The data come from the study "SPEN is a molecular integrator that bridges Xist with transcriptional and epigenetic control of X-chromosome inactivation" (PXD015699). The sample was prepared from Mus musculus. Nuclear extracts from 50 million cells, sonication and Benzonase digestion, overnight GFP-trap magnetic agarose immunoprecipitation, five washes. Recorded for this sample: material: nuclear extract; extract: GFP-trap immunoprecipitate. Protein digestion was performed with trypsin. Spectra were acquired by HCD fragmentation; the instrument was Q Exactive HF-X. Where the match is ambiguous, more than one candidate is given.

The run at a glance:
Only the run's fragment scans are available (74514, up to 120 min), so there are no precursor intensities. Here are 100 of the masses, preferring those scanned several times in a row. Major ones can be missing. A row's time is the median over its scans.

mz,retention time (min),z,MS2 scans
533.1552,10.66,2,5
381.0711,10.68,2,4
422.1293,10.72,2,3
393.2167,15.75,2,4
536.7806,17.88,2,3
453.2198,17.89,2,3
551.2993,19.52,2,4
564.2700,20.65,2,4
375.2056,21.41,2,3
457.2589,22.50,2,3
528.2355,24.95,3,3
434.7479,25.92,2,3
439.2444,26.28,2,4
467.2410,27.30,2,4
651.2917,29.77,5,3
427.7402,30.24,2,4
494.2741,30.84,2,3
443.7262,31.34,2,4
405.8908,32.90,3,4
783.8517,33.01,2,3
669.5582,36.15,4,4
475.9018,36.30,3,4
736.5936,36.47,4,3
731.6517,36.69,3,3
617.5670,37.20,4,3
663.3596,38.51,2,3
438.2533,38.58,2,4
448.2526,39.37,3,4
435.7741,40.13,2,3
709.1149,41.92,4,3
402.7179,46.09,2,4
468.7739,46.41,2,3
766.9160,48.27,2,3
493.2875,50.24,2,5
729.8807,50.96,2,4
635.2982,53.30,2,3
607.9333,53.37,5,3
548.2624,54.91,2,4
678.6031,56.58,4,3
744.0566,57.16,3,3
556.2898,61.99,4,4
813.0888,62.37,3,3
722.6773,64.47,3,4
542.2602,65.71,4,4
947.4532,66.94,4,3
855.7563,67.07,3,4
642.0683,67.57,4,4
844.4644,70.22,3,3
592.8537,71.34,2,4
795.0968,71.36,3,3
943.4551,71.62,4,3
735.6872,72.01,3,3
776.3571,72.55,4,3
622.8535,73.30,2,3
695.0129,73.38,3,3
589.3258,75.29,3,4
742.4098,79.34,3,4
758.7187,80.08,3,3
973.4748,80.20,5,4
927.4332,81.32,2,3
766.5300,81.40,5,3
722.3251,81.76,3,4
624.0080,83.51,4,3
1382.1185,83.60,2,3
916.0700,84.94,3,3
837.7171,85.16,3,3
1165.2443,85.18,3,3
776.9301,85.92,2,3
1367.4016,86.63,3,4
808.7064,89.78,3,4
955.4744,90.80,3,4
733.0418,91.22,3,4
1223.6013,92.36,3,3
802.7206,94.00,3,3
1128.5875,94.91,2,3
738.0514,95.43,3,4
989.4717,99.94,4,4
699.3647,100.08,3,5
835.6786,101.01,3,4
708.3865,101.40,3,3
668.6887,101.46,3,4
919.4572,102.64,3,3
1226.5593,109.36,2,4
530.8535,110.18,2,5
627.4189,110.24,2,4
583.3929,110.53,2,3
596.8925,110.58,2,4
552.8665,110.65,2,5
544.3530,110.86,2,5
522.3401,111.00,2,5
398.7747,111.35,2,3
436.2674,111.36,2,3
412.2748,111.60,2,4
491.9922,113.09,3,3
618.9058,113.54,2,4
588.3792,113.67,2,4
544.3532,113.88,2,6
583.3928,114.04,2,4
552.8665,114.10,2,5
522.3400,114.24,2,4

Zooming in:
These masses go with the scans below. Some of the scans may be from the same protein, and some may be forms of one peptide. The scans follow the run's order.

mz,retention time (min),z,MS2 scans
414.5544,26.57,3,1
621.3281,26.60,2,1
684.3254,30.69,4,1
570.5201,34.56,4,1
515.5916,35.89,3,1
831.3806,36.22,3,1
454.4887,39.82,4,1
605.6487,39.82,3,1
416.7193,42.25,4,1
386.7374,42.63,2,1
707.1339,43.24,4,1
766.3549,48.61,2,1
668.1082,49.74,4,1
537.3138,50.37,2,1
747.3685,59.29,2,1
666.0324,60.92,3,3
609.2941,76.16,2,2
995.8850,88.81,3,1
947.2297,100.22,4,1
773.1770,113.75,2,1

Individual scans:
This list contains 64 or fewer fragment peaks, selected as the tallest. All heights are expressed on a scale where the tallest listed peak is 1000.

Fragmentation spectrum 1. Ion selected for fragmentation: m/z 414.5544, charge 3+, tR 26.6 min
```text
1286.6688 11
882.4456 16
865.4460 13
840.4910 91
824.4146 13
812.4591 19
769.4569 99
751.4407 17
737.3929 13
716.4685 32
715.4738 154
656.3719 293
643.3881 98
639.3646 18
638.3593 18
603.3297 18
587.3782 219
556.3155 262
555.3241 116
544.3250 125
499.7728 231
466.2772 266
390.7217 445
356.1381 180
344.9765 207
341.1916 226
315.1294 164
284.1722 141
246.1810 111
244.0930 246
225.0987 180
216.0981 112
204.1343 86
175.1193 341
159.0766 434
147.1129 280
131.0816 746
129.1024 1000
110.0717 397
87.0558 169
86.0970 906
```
Peaks accounted for: 86.0970: Imm-L/I, 87.0558: Imm-N, 110.0717: Imm-H, 129.1024: y1-H2O, 131.0816: a2, 147.1129: y1, 159.0766: b2, 204.1343: y2, 216.0981: internal NE-CO, 244.0930: internal NE, 315.1294: internal ANE, 341.1916: y3, 555.3241: y5, 638.3593: y6-H2O, 656.3719: y6, 751.4407: y7-H2O, 769.4569: y7, 840.4910: y8
Likeliest peptide: SANEAITTLHGK, probability 0.99
Protein: RNA-binding protein 45 (Rbm45, Q8BHN5)

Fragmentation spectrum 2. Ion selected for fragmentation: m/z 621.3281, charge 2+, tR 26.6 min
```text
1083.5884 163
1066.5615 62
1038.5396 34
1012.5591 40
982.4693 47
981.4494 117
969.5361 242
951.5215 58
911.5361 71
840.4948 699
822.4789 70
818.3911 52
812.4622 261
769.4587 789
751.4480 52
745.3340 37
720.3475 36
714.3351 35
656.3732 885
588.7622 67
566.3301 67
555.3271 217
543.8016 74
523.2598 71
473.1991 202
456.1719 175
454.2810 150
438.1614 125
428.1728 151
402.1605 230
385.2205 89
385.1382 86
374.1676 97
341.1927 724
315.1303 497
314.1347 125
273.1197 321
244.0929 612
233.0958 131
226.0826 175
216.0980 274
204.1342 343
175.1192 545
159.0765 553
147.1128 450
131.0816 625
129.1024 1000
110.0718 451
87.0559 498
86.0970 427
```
Same neutral mass as scan 1, in a different charge state and at about the same time. The peaks in common include that scan's b2, y1, y2, y3, y5, y6, y7 and y8.
Peaks accounted for: 86.0970: Imm-L/I, 87.0559: Imm-N, 110.0718: Imm-H, 129.1024: y1-H2O, 131.0816: a2, 147.1128: y1, 159.0765: b2, 204.1342: y2, 216.0980: internal NE-CO, 226.0826: internal NE-H2O, 244.0929: internal NE, 273.1197: b3, 315.1303: internal ANE, 341.1927: y3, 374.1676: a4, 385.1382: b4-NH3, 402.1605: b4, 454.2810: y4, 456.1719: b5-NH3, 473.1991: b5, 555.3271: y5, 656.3732: y6, 751.4480: y7-H2O, 769.4587: y7, 822.4789: y8-H2O, 840.4948: y8, 951.5215: y9-H2O, 969.5361: y9, 1066.5615: y10-NH3, 1083.5884: y10
Likeliest peptide: SANEAITTLHGK, probability 0.99
Protein: RNA-binding protein 45 (Rbm45, Q8BHN5)

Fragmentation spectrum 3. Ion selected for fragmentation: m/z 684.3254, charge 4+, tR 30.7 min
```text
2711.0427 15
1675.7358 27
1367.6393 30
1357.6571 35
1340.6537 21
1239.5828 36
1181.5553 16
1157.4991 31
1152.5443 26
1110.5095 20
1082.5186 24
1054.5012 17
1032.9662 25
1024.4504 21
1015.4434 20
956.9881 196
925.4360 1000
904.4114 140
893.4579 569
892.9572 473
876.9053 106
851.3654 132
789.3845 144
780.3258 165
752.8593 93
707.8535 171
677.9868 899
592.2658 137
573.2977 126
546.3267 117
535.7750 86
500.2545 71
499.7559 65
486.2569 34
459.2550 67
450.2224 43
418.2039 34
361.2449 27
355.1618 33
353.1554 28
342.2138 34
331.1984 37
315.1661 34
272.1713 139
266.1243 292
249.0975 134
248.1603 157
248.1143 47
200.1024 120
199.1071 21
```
Peaks accounted for: 272.1713: y2, 342.2138: b3, 573.2977: b6, 707.8535: y13^2+, 789.3845: y14^2+, 904.4114: y16^2+, 1032.9662: y18^2+, 1157.4991: b11, 1367.6393: prec^2+
Likeliest peptide: NKVSGSPEQDDYSSGRQEALGQEPR, probability 0.90
Protein: RNA-binding protein 45 (Rbm45, Q8BHN5)

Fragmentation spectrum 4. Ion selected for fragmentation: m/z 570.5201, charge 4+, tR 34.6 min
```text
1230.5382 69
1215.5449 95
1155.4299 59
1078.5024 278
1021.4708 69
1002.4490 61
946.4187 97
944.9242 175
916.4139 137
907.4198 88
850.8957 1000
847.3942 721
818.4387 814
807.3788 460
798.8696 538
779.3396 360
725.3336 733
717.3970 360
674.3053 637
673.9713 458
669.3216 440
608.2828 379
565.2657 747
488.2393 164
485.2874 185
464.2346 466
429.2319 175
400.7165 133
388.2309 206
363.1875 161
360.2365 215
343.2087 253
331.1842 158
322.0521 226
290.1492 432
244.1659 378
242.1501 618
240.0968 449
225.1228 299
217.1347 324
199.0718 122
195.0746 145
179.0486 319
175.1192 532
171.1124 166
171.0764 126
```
Peaks accounted for: 225.1228: b2-NH3, 242.1501: b2, 363.1875: y3, 464.2346: y4, 565.2657: y15^3+, 608.2828: y11^2+, 725.3336: y13^2+, 779.3396: y7, 798.8696: y14^2+, 847.3942: y15^2+, 850.8957: b15^2+, 946.4187: y17-H2O^2+, 1002.4490: b18^2+, 1021.4708: y9, 1078.5024: y10, 1215.5449: y11
Likeliest peptide: LQQESPFSFHGNKAEDTSEK, probability 0.99
Protein: Nuclear pore complex protein Nup50 (Nup50, Q9JIH2)

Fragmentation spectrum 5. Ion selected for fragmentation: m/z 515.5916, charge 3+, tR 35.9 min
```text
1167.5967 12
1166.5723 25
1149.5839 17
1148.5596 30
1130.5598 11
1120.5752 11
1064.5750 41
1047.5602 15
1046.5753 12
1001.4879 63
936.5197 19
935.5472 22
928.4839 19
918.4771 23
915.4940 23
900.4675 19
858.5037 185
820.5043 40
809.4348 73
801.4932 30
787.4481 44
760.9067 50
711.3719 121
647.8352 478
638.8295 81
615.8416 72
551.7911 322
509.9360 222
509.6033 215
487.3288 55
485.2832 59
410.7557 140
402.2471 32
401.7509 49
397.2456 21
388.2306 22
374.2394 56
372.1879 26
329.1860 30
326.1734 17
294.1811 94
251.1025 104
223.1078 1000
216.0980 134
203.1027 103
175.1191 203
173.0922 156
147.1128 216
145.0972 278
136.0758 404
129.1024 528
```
Peaks accounted for: 129.1024: y1-H2O, 136.0758: Imm-Y, 147.1128: y1, 223.1078: a2, 251.1025: b2, 294.1811: y2, 401.7509: y6-H2O^2+, 402.2471: y6-NH3^2+, 410.7557: y6^2+, 638.8295: y10-H2O^2+, 647.8352: y10^2+, 820.5043: y6, 1064.5750: y8
Likeliest peptide: SYTEEDLREKFK, probability 0.99
Protein: RNA-binding protein 45 (Rbm45, Q8BHN5)

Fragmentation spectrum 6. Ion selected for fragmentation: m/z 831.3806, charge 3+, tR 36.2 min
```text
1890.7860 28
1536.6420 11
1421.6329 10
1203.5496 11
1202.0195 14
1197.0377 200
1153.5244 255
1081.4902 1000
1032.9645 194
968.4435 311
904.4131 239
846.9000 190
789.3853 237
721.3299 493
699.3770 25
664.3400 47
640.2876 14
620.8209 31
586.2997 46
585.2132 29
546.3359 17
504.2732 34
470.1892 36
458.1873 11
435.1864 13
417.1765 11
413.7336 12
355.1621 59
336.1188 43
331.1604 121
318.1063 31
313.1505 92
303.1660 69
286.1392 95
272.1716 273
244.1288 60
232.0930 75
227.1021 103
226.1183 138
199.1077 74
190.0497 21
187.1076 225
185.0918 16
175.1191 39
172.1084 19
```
Relative to scan 3, this peptide measures about 242.15 Da lighter. Recurring here: scan 3's y2, y14^2+, y16^2+ and y18^2+.
Peaks accounted for: 175.1191: y1, 185.0918: internal SP, 187.1076: b2, 199.1077: internal PE-CO, 226.1183: b3-H2O, 227.1021: internal PE, 232.0930: internal SGS, 244.1288: b3, 272.1716: y2, 303.1660: a4, 313.1505: b4-H2O, 331.1604: b4, 355.1621: internal PEQ, 470.1892: internal PEQD, 585.2132: internal PEQDD, 586.2997: y5, 620.8209: y11^2+, 664.3400: y12^2+, 699.3770: y6, 789.3853: y14^2+, 846.9000: y15^2+, 904.4131: y16^2+, 968.4435: y17^2+, 1032.9645: y18^2+, 1081.4902: y19^2+, 1153.5244: y21^2+, 1197.0377: y22^2+
Likeliest peptide: VSGSPEQDDYSSGRQEALGQEPR, probability 0.99
Protein: RNA-binding protein 45 (Rbm45, Q8BHN5)

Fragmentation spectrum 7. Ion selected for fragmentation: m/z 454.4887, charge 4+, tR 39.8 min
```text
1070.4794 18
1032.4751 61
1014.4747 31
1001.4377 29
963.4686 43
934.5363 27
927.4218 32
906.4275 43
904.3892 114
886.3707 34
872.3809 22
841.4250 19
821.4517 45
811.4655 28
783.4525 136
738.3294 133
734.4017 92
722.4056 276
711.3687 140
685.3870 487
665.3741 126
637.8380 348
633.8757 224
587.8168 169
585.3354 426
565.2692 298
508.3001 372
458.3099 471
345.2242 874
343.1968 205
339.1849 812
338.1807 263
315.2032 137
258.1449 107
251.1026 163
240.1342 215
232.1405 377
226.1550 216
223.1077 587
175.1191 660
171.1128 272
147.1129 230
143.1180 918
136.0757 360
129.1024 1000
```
Peaks accounted for: 175.1191: y1, 232.1405: y2, 240.1342: b2-H2O, 258.1449: b2, 345.2242: y3, 458.3099: y4, 565.2692: b10^2+, 783.4525: y7, 886.3707: b8-H2O, 904.3892: b8, 1014.4747: b9-H2O, 1032.4751: b9
Likeliest peptide: KEISDDSEKPPMILGR, probability 0.99
Protein: Zinc finger protein 105 (Zfp105, G3X9I0)

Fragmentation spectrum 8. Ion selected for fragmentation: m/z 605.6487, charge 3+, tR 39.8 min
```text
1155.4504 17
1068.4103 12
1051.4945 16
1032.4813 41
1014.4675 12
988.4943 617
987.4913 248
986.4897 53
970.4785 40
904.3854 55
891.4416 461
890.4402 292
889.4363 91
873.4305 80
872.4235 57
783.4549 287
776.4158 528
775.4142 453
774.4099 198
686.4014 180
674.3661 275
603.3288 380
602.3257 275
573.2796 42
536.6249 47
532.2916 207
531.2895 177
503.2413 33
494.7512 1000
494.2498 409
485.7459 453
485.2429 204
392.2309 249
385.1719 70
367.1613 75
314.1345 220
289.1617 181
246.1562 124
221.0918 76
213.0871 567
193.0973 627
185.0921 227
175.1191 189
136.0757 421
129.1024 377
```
The same neutral mass as scan 7, at another charge and at about the same time. The peaks in common include that scan's b8, b9, y1 and y7.
Peaks accounted for: 175.1191: y1, 392.2309: y7^2+, 686.4014: y6, 783.4549: y7, 904.3854: b8, 1014.4675: b9-H2O, 1032.4813: b9
Likeliest peptide: KEISDDSEKPPMILGR, probability 0.90
Protein: Zinc finger protein 105 (Zfp105, G3X9I0)

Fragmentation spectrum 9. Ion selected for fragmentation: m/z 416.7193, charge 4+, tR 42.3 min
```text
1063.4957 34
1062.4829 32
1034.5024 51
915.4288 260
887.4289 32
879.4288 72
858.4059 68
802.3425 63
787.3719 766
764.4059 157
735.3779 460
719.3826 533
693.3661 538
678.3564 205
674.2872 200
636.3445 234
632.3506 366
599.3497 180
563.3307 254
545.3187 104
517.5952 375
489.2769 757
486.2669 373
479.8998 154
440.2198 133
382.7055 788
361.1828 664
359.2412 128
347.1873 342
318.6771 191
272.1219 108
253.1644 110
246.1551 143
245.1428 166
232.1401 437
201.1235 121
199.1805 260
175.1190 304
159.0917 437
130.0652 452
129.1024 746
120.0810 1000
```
Peaks accounted for: 120.0810: Imm-F, 159.0917: Imm-W, 175.1190: y1, 199.1805: a2, 232.1401: y2, 245.1428: y4^2+, 318.6771: y5^2+, 347.1873: y6^2+, 361.1828: y3, 382.7055: y7^2+, 440.2198: y8^2+, 479.8998: y12^3+, 486.2669: internal IRTD, 489.2769: y4, 517.5952: y13^3+, 599.3497: b5, 636.3445: y5, 693.3661: y6, 764.4059: y7, 879.4288: y8
Likeliest peptide: IIRTDWDAGFKEGR, probability 0.99
Protein: Nuclear cap-binding protein subunit 2 (Ncbp2, Q9CQ49)

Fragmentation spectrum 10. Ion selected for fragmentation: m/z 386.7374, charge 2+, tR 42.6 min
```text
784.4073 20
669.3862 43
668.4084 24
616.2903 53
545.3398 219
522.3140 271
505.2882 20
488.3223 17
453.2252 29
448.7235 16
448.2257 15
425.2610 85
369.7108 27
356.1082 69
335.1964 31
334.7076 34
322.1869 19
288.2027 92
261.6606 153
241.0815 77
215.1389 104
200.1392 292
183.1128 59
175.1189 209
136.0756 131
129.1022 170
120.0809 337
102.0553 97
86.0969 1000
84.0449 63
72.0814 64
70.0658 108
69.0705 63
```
Peaks accounted for: 86.0969: Imm-L/I, 175.1189: y1, 200.1392: a2, 288.2027: y2, 488.3223: y4, 545.3398: y5
Likeliest peptide: NIGSLLR, probability 0.40
Protein: Lysine-specific demethylase 5C (Kdm5c, P41230) (or a close relative), if the peptide is right
Further peaks fit a co-eluting peptide: IEEDFPHIR, charge 3, m/z 385.86; its peaks: 425.2610: y3, 522.3140: y4, 669.3862: y5, 784.4073: y6

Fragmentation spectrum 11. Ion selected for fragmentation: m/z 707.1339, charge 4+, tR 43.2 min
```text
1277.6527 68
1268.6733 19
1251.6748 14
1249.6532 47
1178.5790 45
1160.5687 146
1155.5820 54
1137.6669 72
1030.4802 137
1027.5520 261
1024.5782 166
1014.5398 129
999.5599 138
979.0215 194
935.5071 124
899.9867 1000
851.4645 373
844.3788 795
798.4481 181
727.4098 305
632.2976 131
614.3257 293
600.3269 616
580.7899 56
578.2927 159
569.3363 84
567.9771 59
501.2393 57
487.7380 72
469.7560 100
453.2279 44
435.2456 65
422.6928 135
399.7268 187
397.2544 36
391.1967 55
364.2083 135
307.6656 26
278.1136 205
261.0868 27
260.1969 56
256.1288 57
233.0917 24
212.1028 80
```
Peaks accounted for: 256.1288: internal SAP, 307.6656: b6^2+, 364.2083: b7^2+, 399.7268: b8^2+, 435.2456: b9^2+, 469.7560: b10-H2O^2+, 501.2393: b5, 567.9771: y16^3+, 600.3269: y17^3+, 614.3257: b6, 727.4098: b7, 798.4481: b8, 851.4645: y16^2+, 899.9867: y17^2+, 935.5071: y18^2+, 979.0215: y19^2+, 999.5599: a11, 1014.5398: y20^2+, 1027.5520: b11
Likeliest peptide: RGAESILAASAPPQHQERPGAVAIGSVR, probability 0.90
Protein: Ataxin-2-like protein (Atxn2l, Q7TQH0)
Further peaks fit a co-eluting peptide: ALRTDYNASVSVPDSSGPER, charge 3, m/z 707.68; its peaks: 632.2976: y6, 844.3788: y8, 1030.4802: y10, 1178.5790: b11, 1277.6527: b12

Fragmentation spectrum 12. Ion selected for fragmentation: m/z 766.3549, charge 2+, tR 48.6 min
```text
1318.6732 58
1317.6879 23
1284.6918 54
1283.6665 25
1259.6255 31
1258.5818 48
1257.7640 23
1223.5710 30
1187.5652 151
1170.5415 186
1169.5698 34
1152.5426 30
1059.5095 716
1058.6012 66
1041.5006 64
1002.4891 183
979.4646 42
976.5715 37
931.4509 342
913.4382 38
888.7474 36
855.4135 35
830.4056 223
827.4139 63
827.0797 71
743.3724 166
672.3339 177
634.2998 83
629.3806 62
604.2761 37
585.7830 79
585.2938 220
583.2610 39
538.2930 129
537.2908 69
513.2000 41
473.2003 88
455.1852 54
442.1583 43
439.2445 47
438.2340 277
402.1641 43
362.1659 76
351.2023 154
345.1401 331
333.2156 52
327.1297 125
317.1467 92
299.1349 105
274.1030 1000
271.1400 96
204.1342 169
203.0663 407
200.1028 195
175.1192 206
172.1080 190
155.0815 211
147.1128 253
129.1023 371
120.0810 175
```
Peaks accounted for: 120.0810: Imm-F, 129.1023: y1-H2O, 147.1128: y1, 172.1080: internal AQ-CO, 200.1028: internal AQ, 203.0663: b2, 204.1342: y2, 271.1400: internal AAQ, 274.1030: b3, 317.1467: a4, 327.1297: b4-H2O, 345.1401: b4, 351.2023: y3, 438.2340: y4, 455.1852: b5-H2O, 473.2003: b5, 672.3339: y6, 743.3724: y7, 830.4056: y8, 913.4382: y9-H2O, 931.4509: y9, 1002.4891: y10, 1041.5006: y11-H2O, 1059.5095: y11, 1170.5415: y12-NH3, 1187.5652: y12
Likeliest peptide: SDAAQGATSASFSFGK, probability 0.99
Protein: Nuclear pore complex protein Nup50 (Nup50, Q9JIH2)

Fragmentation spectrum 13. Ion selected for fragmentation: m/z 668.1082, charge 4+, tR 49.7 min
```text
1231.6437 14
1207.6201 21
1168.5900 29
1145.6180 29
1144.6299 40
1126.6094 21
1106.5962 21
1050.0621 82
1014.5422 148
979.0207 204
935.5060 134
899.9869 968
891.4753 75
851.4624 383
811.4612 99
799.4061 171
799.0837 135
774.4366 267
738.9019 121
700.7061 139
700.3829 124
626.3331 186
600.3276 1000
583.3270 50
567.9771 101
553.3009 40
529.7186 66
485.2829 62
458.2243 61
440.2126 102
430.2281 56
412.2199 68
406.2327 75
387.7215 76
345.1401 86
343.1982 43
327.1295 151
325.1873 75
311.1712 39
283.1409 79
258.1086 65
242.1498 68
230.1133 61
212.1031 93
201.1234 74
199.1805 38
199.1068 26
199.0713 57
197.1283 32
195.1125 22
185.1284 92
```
Against scan 11, this peptide measures about 156.10 Da lighter. Recurring here: that scan's y16^2+, y16^3+, y17^2+, y17^3+, y18^2+, y19^2+ and y20^2+. Moved by the same mass: scan 11's b5 to 345.1401 (b4 here), b6 to 458.2243 (b5 here).
Peaks accounted for: 185.1284: internal LA, 195.1125: internal PP, 201.1234: internal SI, 230.1133: a3, 242.1498: internal AVA, 258.1086: b3, 325.1873: internal PGAV, 327.1295: b4-H2O, 343.1982: internal LAAS, 345.1401: b4, 430.2281: a5, 440.2126: b5-H2O, 458.2243: b5, 553.3009: b6-H2O, 567.9771: y16^3+, 600.3276: y17^3+, 700.3829: y21^3+, 738.9019: y14^2+, 851.4624: y16^2+, 891.4753: y17-NH3^2+, 899.9869: y17^2+, 935.5060: y18^2+, 979.0207: y19^2+, 1014.5422: y20^2+, 1050.0621: y21^2+, 1106.5962: y22^2+
Likeliest peptide: GAESILAASAPPQHQERPGAVAIGSVR, probability 0.90
Protein: Ataxin-2-like protein (Atxn2l, Q7TQH0)

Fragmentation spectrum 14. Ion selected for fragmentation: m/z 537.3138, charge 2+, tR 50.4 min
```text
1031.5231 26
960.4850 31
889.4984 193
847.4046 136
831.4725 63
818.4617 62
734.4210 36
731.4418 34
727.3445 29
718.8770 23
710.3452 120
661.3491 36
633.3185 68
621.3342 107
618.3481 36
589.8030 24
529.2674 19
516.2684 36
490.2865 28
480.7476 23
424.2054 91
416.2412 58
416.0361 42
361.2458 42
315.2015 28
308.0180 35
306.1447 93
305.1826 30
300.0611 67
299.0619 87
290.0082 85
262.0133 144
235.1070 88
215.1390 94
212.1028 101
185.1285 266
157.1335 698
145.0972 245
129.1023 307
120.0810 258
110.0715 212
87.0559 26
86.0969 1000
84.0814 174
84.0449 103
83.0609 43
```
Peaks accounted for: 84.0449: Imm-E-H2O, 84.0814: Imm-K-NH3, 86.0969: Imm-L/I, 129.1023: y1-H2O, 157.1335: a2, 185.1285: b2, 215.1390: internal LT, 361.2458: y3, 490.2865: y4, 618.3481: y5, 818.4617: y7, 889.4984: y8
Likeliest peptide: AIASLQELTK, probability 0.99
Protein: Protein NPAT (Npat, Q8BMA5)
Further peaks fit a co-eluting peptide: ATGISFAIHGNFSGTK, charge 3, m/z 536.61; its peaks: 305.1826: y3, 710.3452: y7, 847.4046: y8, 960.4850: y9, 1031.5231: y10

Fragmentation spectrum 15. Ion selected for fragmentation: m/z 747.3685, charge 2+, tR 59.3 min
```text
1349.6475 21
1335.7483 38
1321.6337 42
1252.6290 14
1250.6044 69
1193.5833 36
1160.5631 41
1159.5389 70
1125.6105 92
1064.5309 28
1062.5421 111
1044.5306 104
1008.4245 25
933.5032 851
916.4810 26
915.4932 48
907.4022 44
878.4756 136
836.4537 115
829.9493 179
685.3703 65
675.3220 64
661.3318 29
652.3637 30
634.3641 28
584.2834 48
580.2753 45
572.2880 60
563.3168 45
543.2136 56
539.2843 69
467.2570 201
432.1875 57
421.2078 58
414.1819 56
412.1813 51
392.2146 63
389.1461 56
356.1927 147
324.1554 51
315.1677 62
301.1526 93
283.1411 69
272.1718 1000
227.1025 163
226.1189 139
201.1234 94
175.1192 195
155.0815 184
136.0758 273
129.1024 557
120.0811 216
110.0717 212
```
Peaks accounted for: 120.0811: Imm-F, 129.1024: y1-H2O, 155.0815: b2-H2O, 201.1234: internal SL, 226.1189: b3-H2O, 227.1025: internal EP, 283.1411: b4-H2O, 301.1526: b4, 324.1554: internal EPP, 389.1461: internal AGME, 392.2146: y4, 414.1819: b5-H2O, 432.1875: b5, 467.2570: y9^2+, 539.2843: y5, 543.2136: b6-H2O, 634.3641: y6-H2O, 652.3637: y6, 661.3318: y13^2+, 836.4537: y8, 915.4932: y9-H2O, 916.4810: y9-NH3, 933.5032: y9, 1044.5306: y10-H2O, 1062.5421: y10, 1159.5389: b12, 1193.5833: y11, 1250.6044: y12, 1321.6337: y13
Likeliest peptide: ATAGMEPPSLFGSTK, probability 0.99
Protein: Nuclear pore complex protein Nup50 (Nup50, Q9JIH2)

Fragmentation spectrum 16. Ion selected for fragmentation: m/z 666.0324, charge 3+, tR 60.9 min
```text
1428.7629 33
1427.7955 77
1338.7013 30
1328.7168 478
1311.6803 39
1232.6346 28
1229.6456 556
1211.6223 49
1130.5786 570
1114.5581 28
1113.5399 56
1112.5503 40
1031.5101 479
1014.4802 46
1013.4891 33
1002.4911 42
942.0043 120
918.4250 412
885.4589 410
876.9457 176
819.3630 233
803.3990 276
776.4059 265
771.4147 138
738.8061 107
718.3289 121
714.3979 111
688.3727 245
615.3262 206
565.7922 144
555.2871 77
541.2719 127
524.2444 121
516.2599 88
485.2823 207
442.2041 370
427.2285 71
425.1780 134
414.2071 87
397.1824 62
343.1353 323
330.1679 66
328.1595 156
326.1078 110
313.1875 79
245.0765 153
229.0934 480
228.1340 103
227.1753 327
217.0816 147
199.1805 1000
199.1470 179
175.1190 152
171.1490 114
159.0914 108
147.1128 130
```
Peaks accounted for: no assignments
Likeliest peptide: unidentified

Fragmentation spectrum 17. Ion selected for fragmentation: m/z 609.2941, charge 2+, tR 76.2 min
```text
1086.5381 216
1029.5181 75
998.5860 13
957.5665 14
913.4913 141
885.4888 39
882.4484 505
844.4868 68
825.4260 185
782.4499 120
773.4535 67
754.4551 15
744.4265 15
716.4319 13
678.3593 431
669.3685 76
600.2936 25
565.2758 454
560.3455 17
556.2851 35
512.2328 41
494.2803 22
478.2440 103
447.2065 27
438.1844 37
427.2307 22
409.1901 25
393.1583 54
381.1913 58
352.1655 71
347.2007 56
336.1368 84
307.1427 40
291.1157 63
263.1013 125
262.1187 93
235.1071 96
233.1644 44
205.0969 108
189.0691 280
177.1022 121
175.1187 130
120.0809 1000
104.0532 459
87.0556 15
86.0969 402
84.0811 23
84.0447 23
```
Peaks accounted for: 86.0969: Imm-L/I, 104.0532: Imm-M, 120.0809: Imm-F, 175.1187: y1, 177.1022: internal GF-CO, 189.0691: b2, 205.0969: internal GF, 262.1187: internal GFG, 336.1368: b3, 347.2007: y3, 352.1655: internal FGF, 393.1583: b4, 478.2440: y4, 565.2758: y5, 600.2936: prec-H2O^2+, 678.3593: y6, 825.4260: y7, 882.4484: y8, 1029.5181: y9, 1086.5381: y10
Likeliest peptide: MGFGFLSMTAR, probability 0.99
Protein: Protein lin-28 homolog A (Lin28a, Q8K3Y3)

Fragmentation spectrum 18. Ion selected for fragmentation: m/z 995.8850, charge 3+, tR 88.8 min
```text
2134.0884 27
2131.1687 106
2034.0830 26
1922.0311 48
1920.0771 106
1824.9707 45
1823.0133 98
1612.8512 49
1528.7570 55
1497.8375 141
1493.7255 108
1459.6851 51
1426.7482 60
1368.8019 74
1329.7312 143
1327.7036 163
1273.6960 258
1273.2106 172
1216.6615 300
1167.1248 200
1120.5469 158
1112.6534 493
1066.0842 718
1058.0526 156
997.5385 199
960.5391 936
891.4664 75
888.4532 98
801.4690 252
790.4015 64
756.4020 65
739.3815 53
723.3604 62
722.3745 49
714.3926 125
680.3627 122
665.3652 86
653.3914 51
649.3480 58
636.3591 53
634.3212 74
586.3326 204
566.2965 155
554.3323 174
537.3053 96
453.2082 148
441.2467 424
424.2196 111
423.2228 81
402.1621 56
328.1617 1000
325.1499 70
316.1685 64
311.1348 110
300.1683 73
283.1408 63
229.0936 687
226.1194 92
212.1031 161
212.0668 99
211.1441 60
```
Peaks accounted for: 211.1441: internal PL, 212.0668: b2-NH3, 212.1031: internal PN, 226.1194: internal QP, 229.0936: b2, 300.1683: a3, 311.1348: b3-NH3, 316.1685: internal IVC, 328.1617: b3, 423.2228: internal PPLD, 424.2196: b4-NH3, 441.2467: b4, 537.3053: b5-NH3, 554.3323: b5, 634.3212: internal PNPPLD, 653.3914: b6, 680.3627: internal PPLDEK, 739.3815: b7-NH3, 756.4020: b7, 801.4690: y7, 960.5391: y17^2+, 1066.0842: y19^2+, 1112.6534: y10, 1167.1248: y21^2+, 1216.6615: y22^2+, 1273.2106: y23^2+, 1329.7312: y24^2+, 1368.8019: y12, 1497.8375: y13, 1612.8512: y14, 1823.0133: y16, 1920.0771: y17, 2034.0830: y18, 2131.1687: y19
Likeliest peptide: NNVLIVCVPNPPLDEKQPTLPATMLIR, probability 0.99
Protein: Nuclear pore complex protein Nup50 (Nup50, Q9JIH2)

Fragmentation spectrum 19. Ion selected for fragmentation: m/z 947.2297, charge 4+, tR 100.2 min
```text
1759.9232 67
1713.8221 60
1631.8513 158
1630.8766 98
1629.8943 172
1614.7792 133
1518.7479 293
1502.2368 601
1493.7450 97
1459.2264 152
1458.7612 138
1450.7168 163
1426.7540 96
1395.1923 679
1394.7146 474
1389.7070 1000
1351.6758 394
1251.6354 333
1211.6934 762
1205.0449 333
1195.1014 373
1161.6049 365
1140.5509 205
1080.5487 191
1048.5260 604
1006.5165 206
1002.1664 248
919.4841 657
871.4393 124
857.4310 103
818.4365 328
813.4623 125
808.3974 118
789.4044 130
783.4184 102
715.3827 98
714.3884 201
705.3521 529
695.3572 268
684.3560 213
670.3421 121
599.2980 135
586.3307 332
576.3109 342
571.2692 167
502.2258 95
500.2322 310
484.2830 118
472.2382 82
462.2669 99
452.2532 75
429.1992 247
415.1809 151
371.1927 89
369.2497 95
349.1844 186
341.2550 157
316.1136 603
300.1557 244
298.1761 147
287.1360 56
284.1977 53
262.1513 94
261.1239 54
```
Peaks accounted for: 262.1513: y2, 287.1360: internal QSA, 300.1557: internal ALD, 316.1136: internal DEA, 341.2550: a4, 349.1844: y3, 369.2497: b4, 415.1809: internal DEAV, 429.1992: internal ALDE, 462.2669: y4, 472.2382: internal QITE, 484.2830: b5, 576.3109: y5, 684.3560: b7, 695.3572: y12^2+, 705.3521: y6, 783.4184: b8, 818.4365: y7, 919.4841: y8, 1006.5165: y17^2+, 1048.5260: y9, 1161.6049: y10, 1195.1014: y20^2+, 1251.6354: y21^2+, 1389.7070: y12, 1502.2368: y26^2+, 1518.7479: y13, 1759.9232: y15
Likeliest peptide: ALALDEAVSQSAQITEFHDKIEPMLETLENLSSR, probability 0.99
Protein: Microtubule-actin crosslinking factor 1 (Macf1, A0A0A0MQH5)

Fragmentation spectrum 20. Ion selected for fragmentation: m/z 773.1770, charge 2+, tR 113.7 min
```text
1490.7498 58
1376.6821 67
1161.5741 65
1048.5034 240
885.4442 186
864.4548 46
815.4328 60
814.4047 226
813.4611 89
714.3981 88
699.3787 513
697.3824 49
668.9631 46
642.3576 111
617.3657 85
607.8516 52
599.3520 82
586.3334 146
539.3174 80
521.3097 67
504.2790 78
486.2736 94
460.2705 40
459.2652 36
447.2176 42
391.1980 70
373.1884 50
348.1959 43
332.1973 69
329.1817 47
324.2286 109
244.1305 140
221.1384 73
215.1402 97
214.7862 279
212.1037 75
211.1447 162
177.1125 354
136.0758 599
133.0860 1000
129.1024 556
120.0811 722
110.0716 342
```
Peaks accounted for: no assignments
Likeliest peptide: no confident match
A peptide near this m/z would explain some peaks: TAAFLLPILSQIYADGPGEALR, charge 3, m/z 772.76; its peaks: 244.1305: b3, 391.1980: b4, 504.2790: b5, 617.3657: b6, 642.3576: y6, 699.3787: y7, 814.4047: y8, 885.4442: y9, 1048.5034: y10, 1376.6821: y13

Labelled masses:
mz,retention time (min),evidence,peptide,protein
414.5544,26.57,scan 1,SANEAITTLHGK,Rbm45
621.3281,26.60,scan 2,SANEAITTLHGK,Rbm45
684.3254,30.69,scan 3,NKVSGSPEQDDYSSGRQEALGQEPR,Rbm45
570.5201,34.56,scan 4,LQQESPFSFHGNKAEDTSEK,Nup50
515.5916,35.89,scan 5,SYTEEDLREKFK,Rbm45
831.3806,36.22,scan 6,VSGSPEQDDYSSGRQEALGQEPR,Rbm45
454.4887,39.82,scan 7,KEISDDSEKPPMILGR,Zfp105
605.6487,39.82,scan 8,KEISDDSEKPPMILGR,Zfp105
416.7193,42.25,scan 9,IIRTDWDAGFKEGR,Ncbp2
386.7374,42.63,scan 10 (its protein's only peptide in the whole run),NIGSLLR (only a guess),"Kdm5c (or a close relative), if the peptide is right (rests on one peptide)"
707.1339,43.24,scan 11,RGAESILAASAPPQHQERPGAVAIGSVR,Atxn2l
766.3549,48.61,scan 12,SDAAQGATSASFSFGK,Nup50
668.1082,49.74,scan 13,GAESILAASAPPQHQERPGAVAIGSVR,Atxn2l
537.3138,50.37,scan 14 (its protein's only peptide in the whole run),AIASLQELTK,Npat (rests on one peptide)
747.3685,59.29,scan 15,ATAGMEPPSLFGSTK,Nup50
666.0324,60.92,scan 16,not assigned,-
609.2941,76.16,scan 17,MGFGFLSMTAR,Lin28a
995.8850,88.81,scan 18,NNVLIVCVPNPPLDEKQPTLPATMLIR,Nup50
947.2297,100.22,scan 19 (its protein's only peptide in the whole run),ALALDEAVSQSAQITEFHDKIEPMLETLENLSSR,Macf1 (rests on one peptide)
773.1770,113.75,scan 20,not assigned,-

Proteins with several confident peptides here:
- Scans 1, 2, 3, 5 and 6: 4 peptides of RNA-binding protein 45 (Rbm45, Q8BHN5). These scans cover residues 130-141, 194-218 and 439-450 of its 476 residues.
- Scans 4, 12, 15 and 18: 4 peptides of Nuclear pore complex protein Nup50 (Nup50, Q9JIH2). These scans cover residues 215-249, 258-273 and 420-446 of its 466 residues.
- Scans 11 and 13: 2 peptides of Ataxin-2-like protein (Atxn2l, Q7TQH0). These scans cover residues 71-98 of its 1049 residues.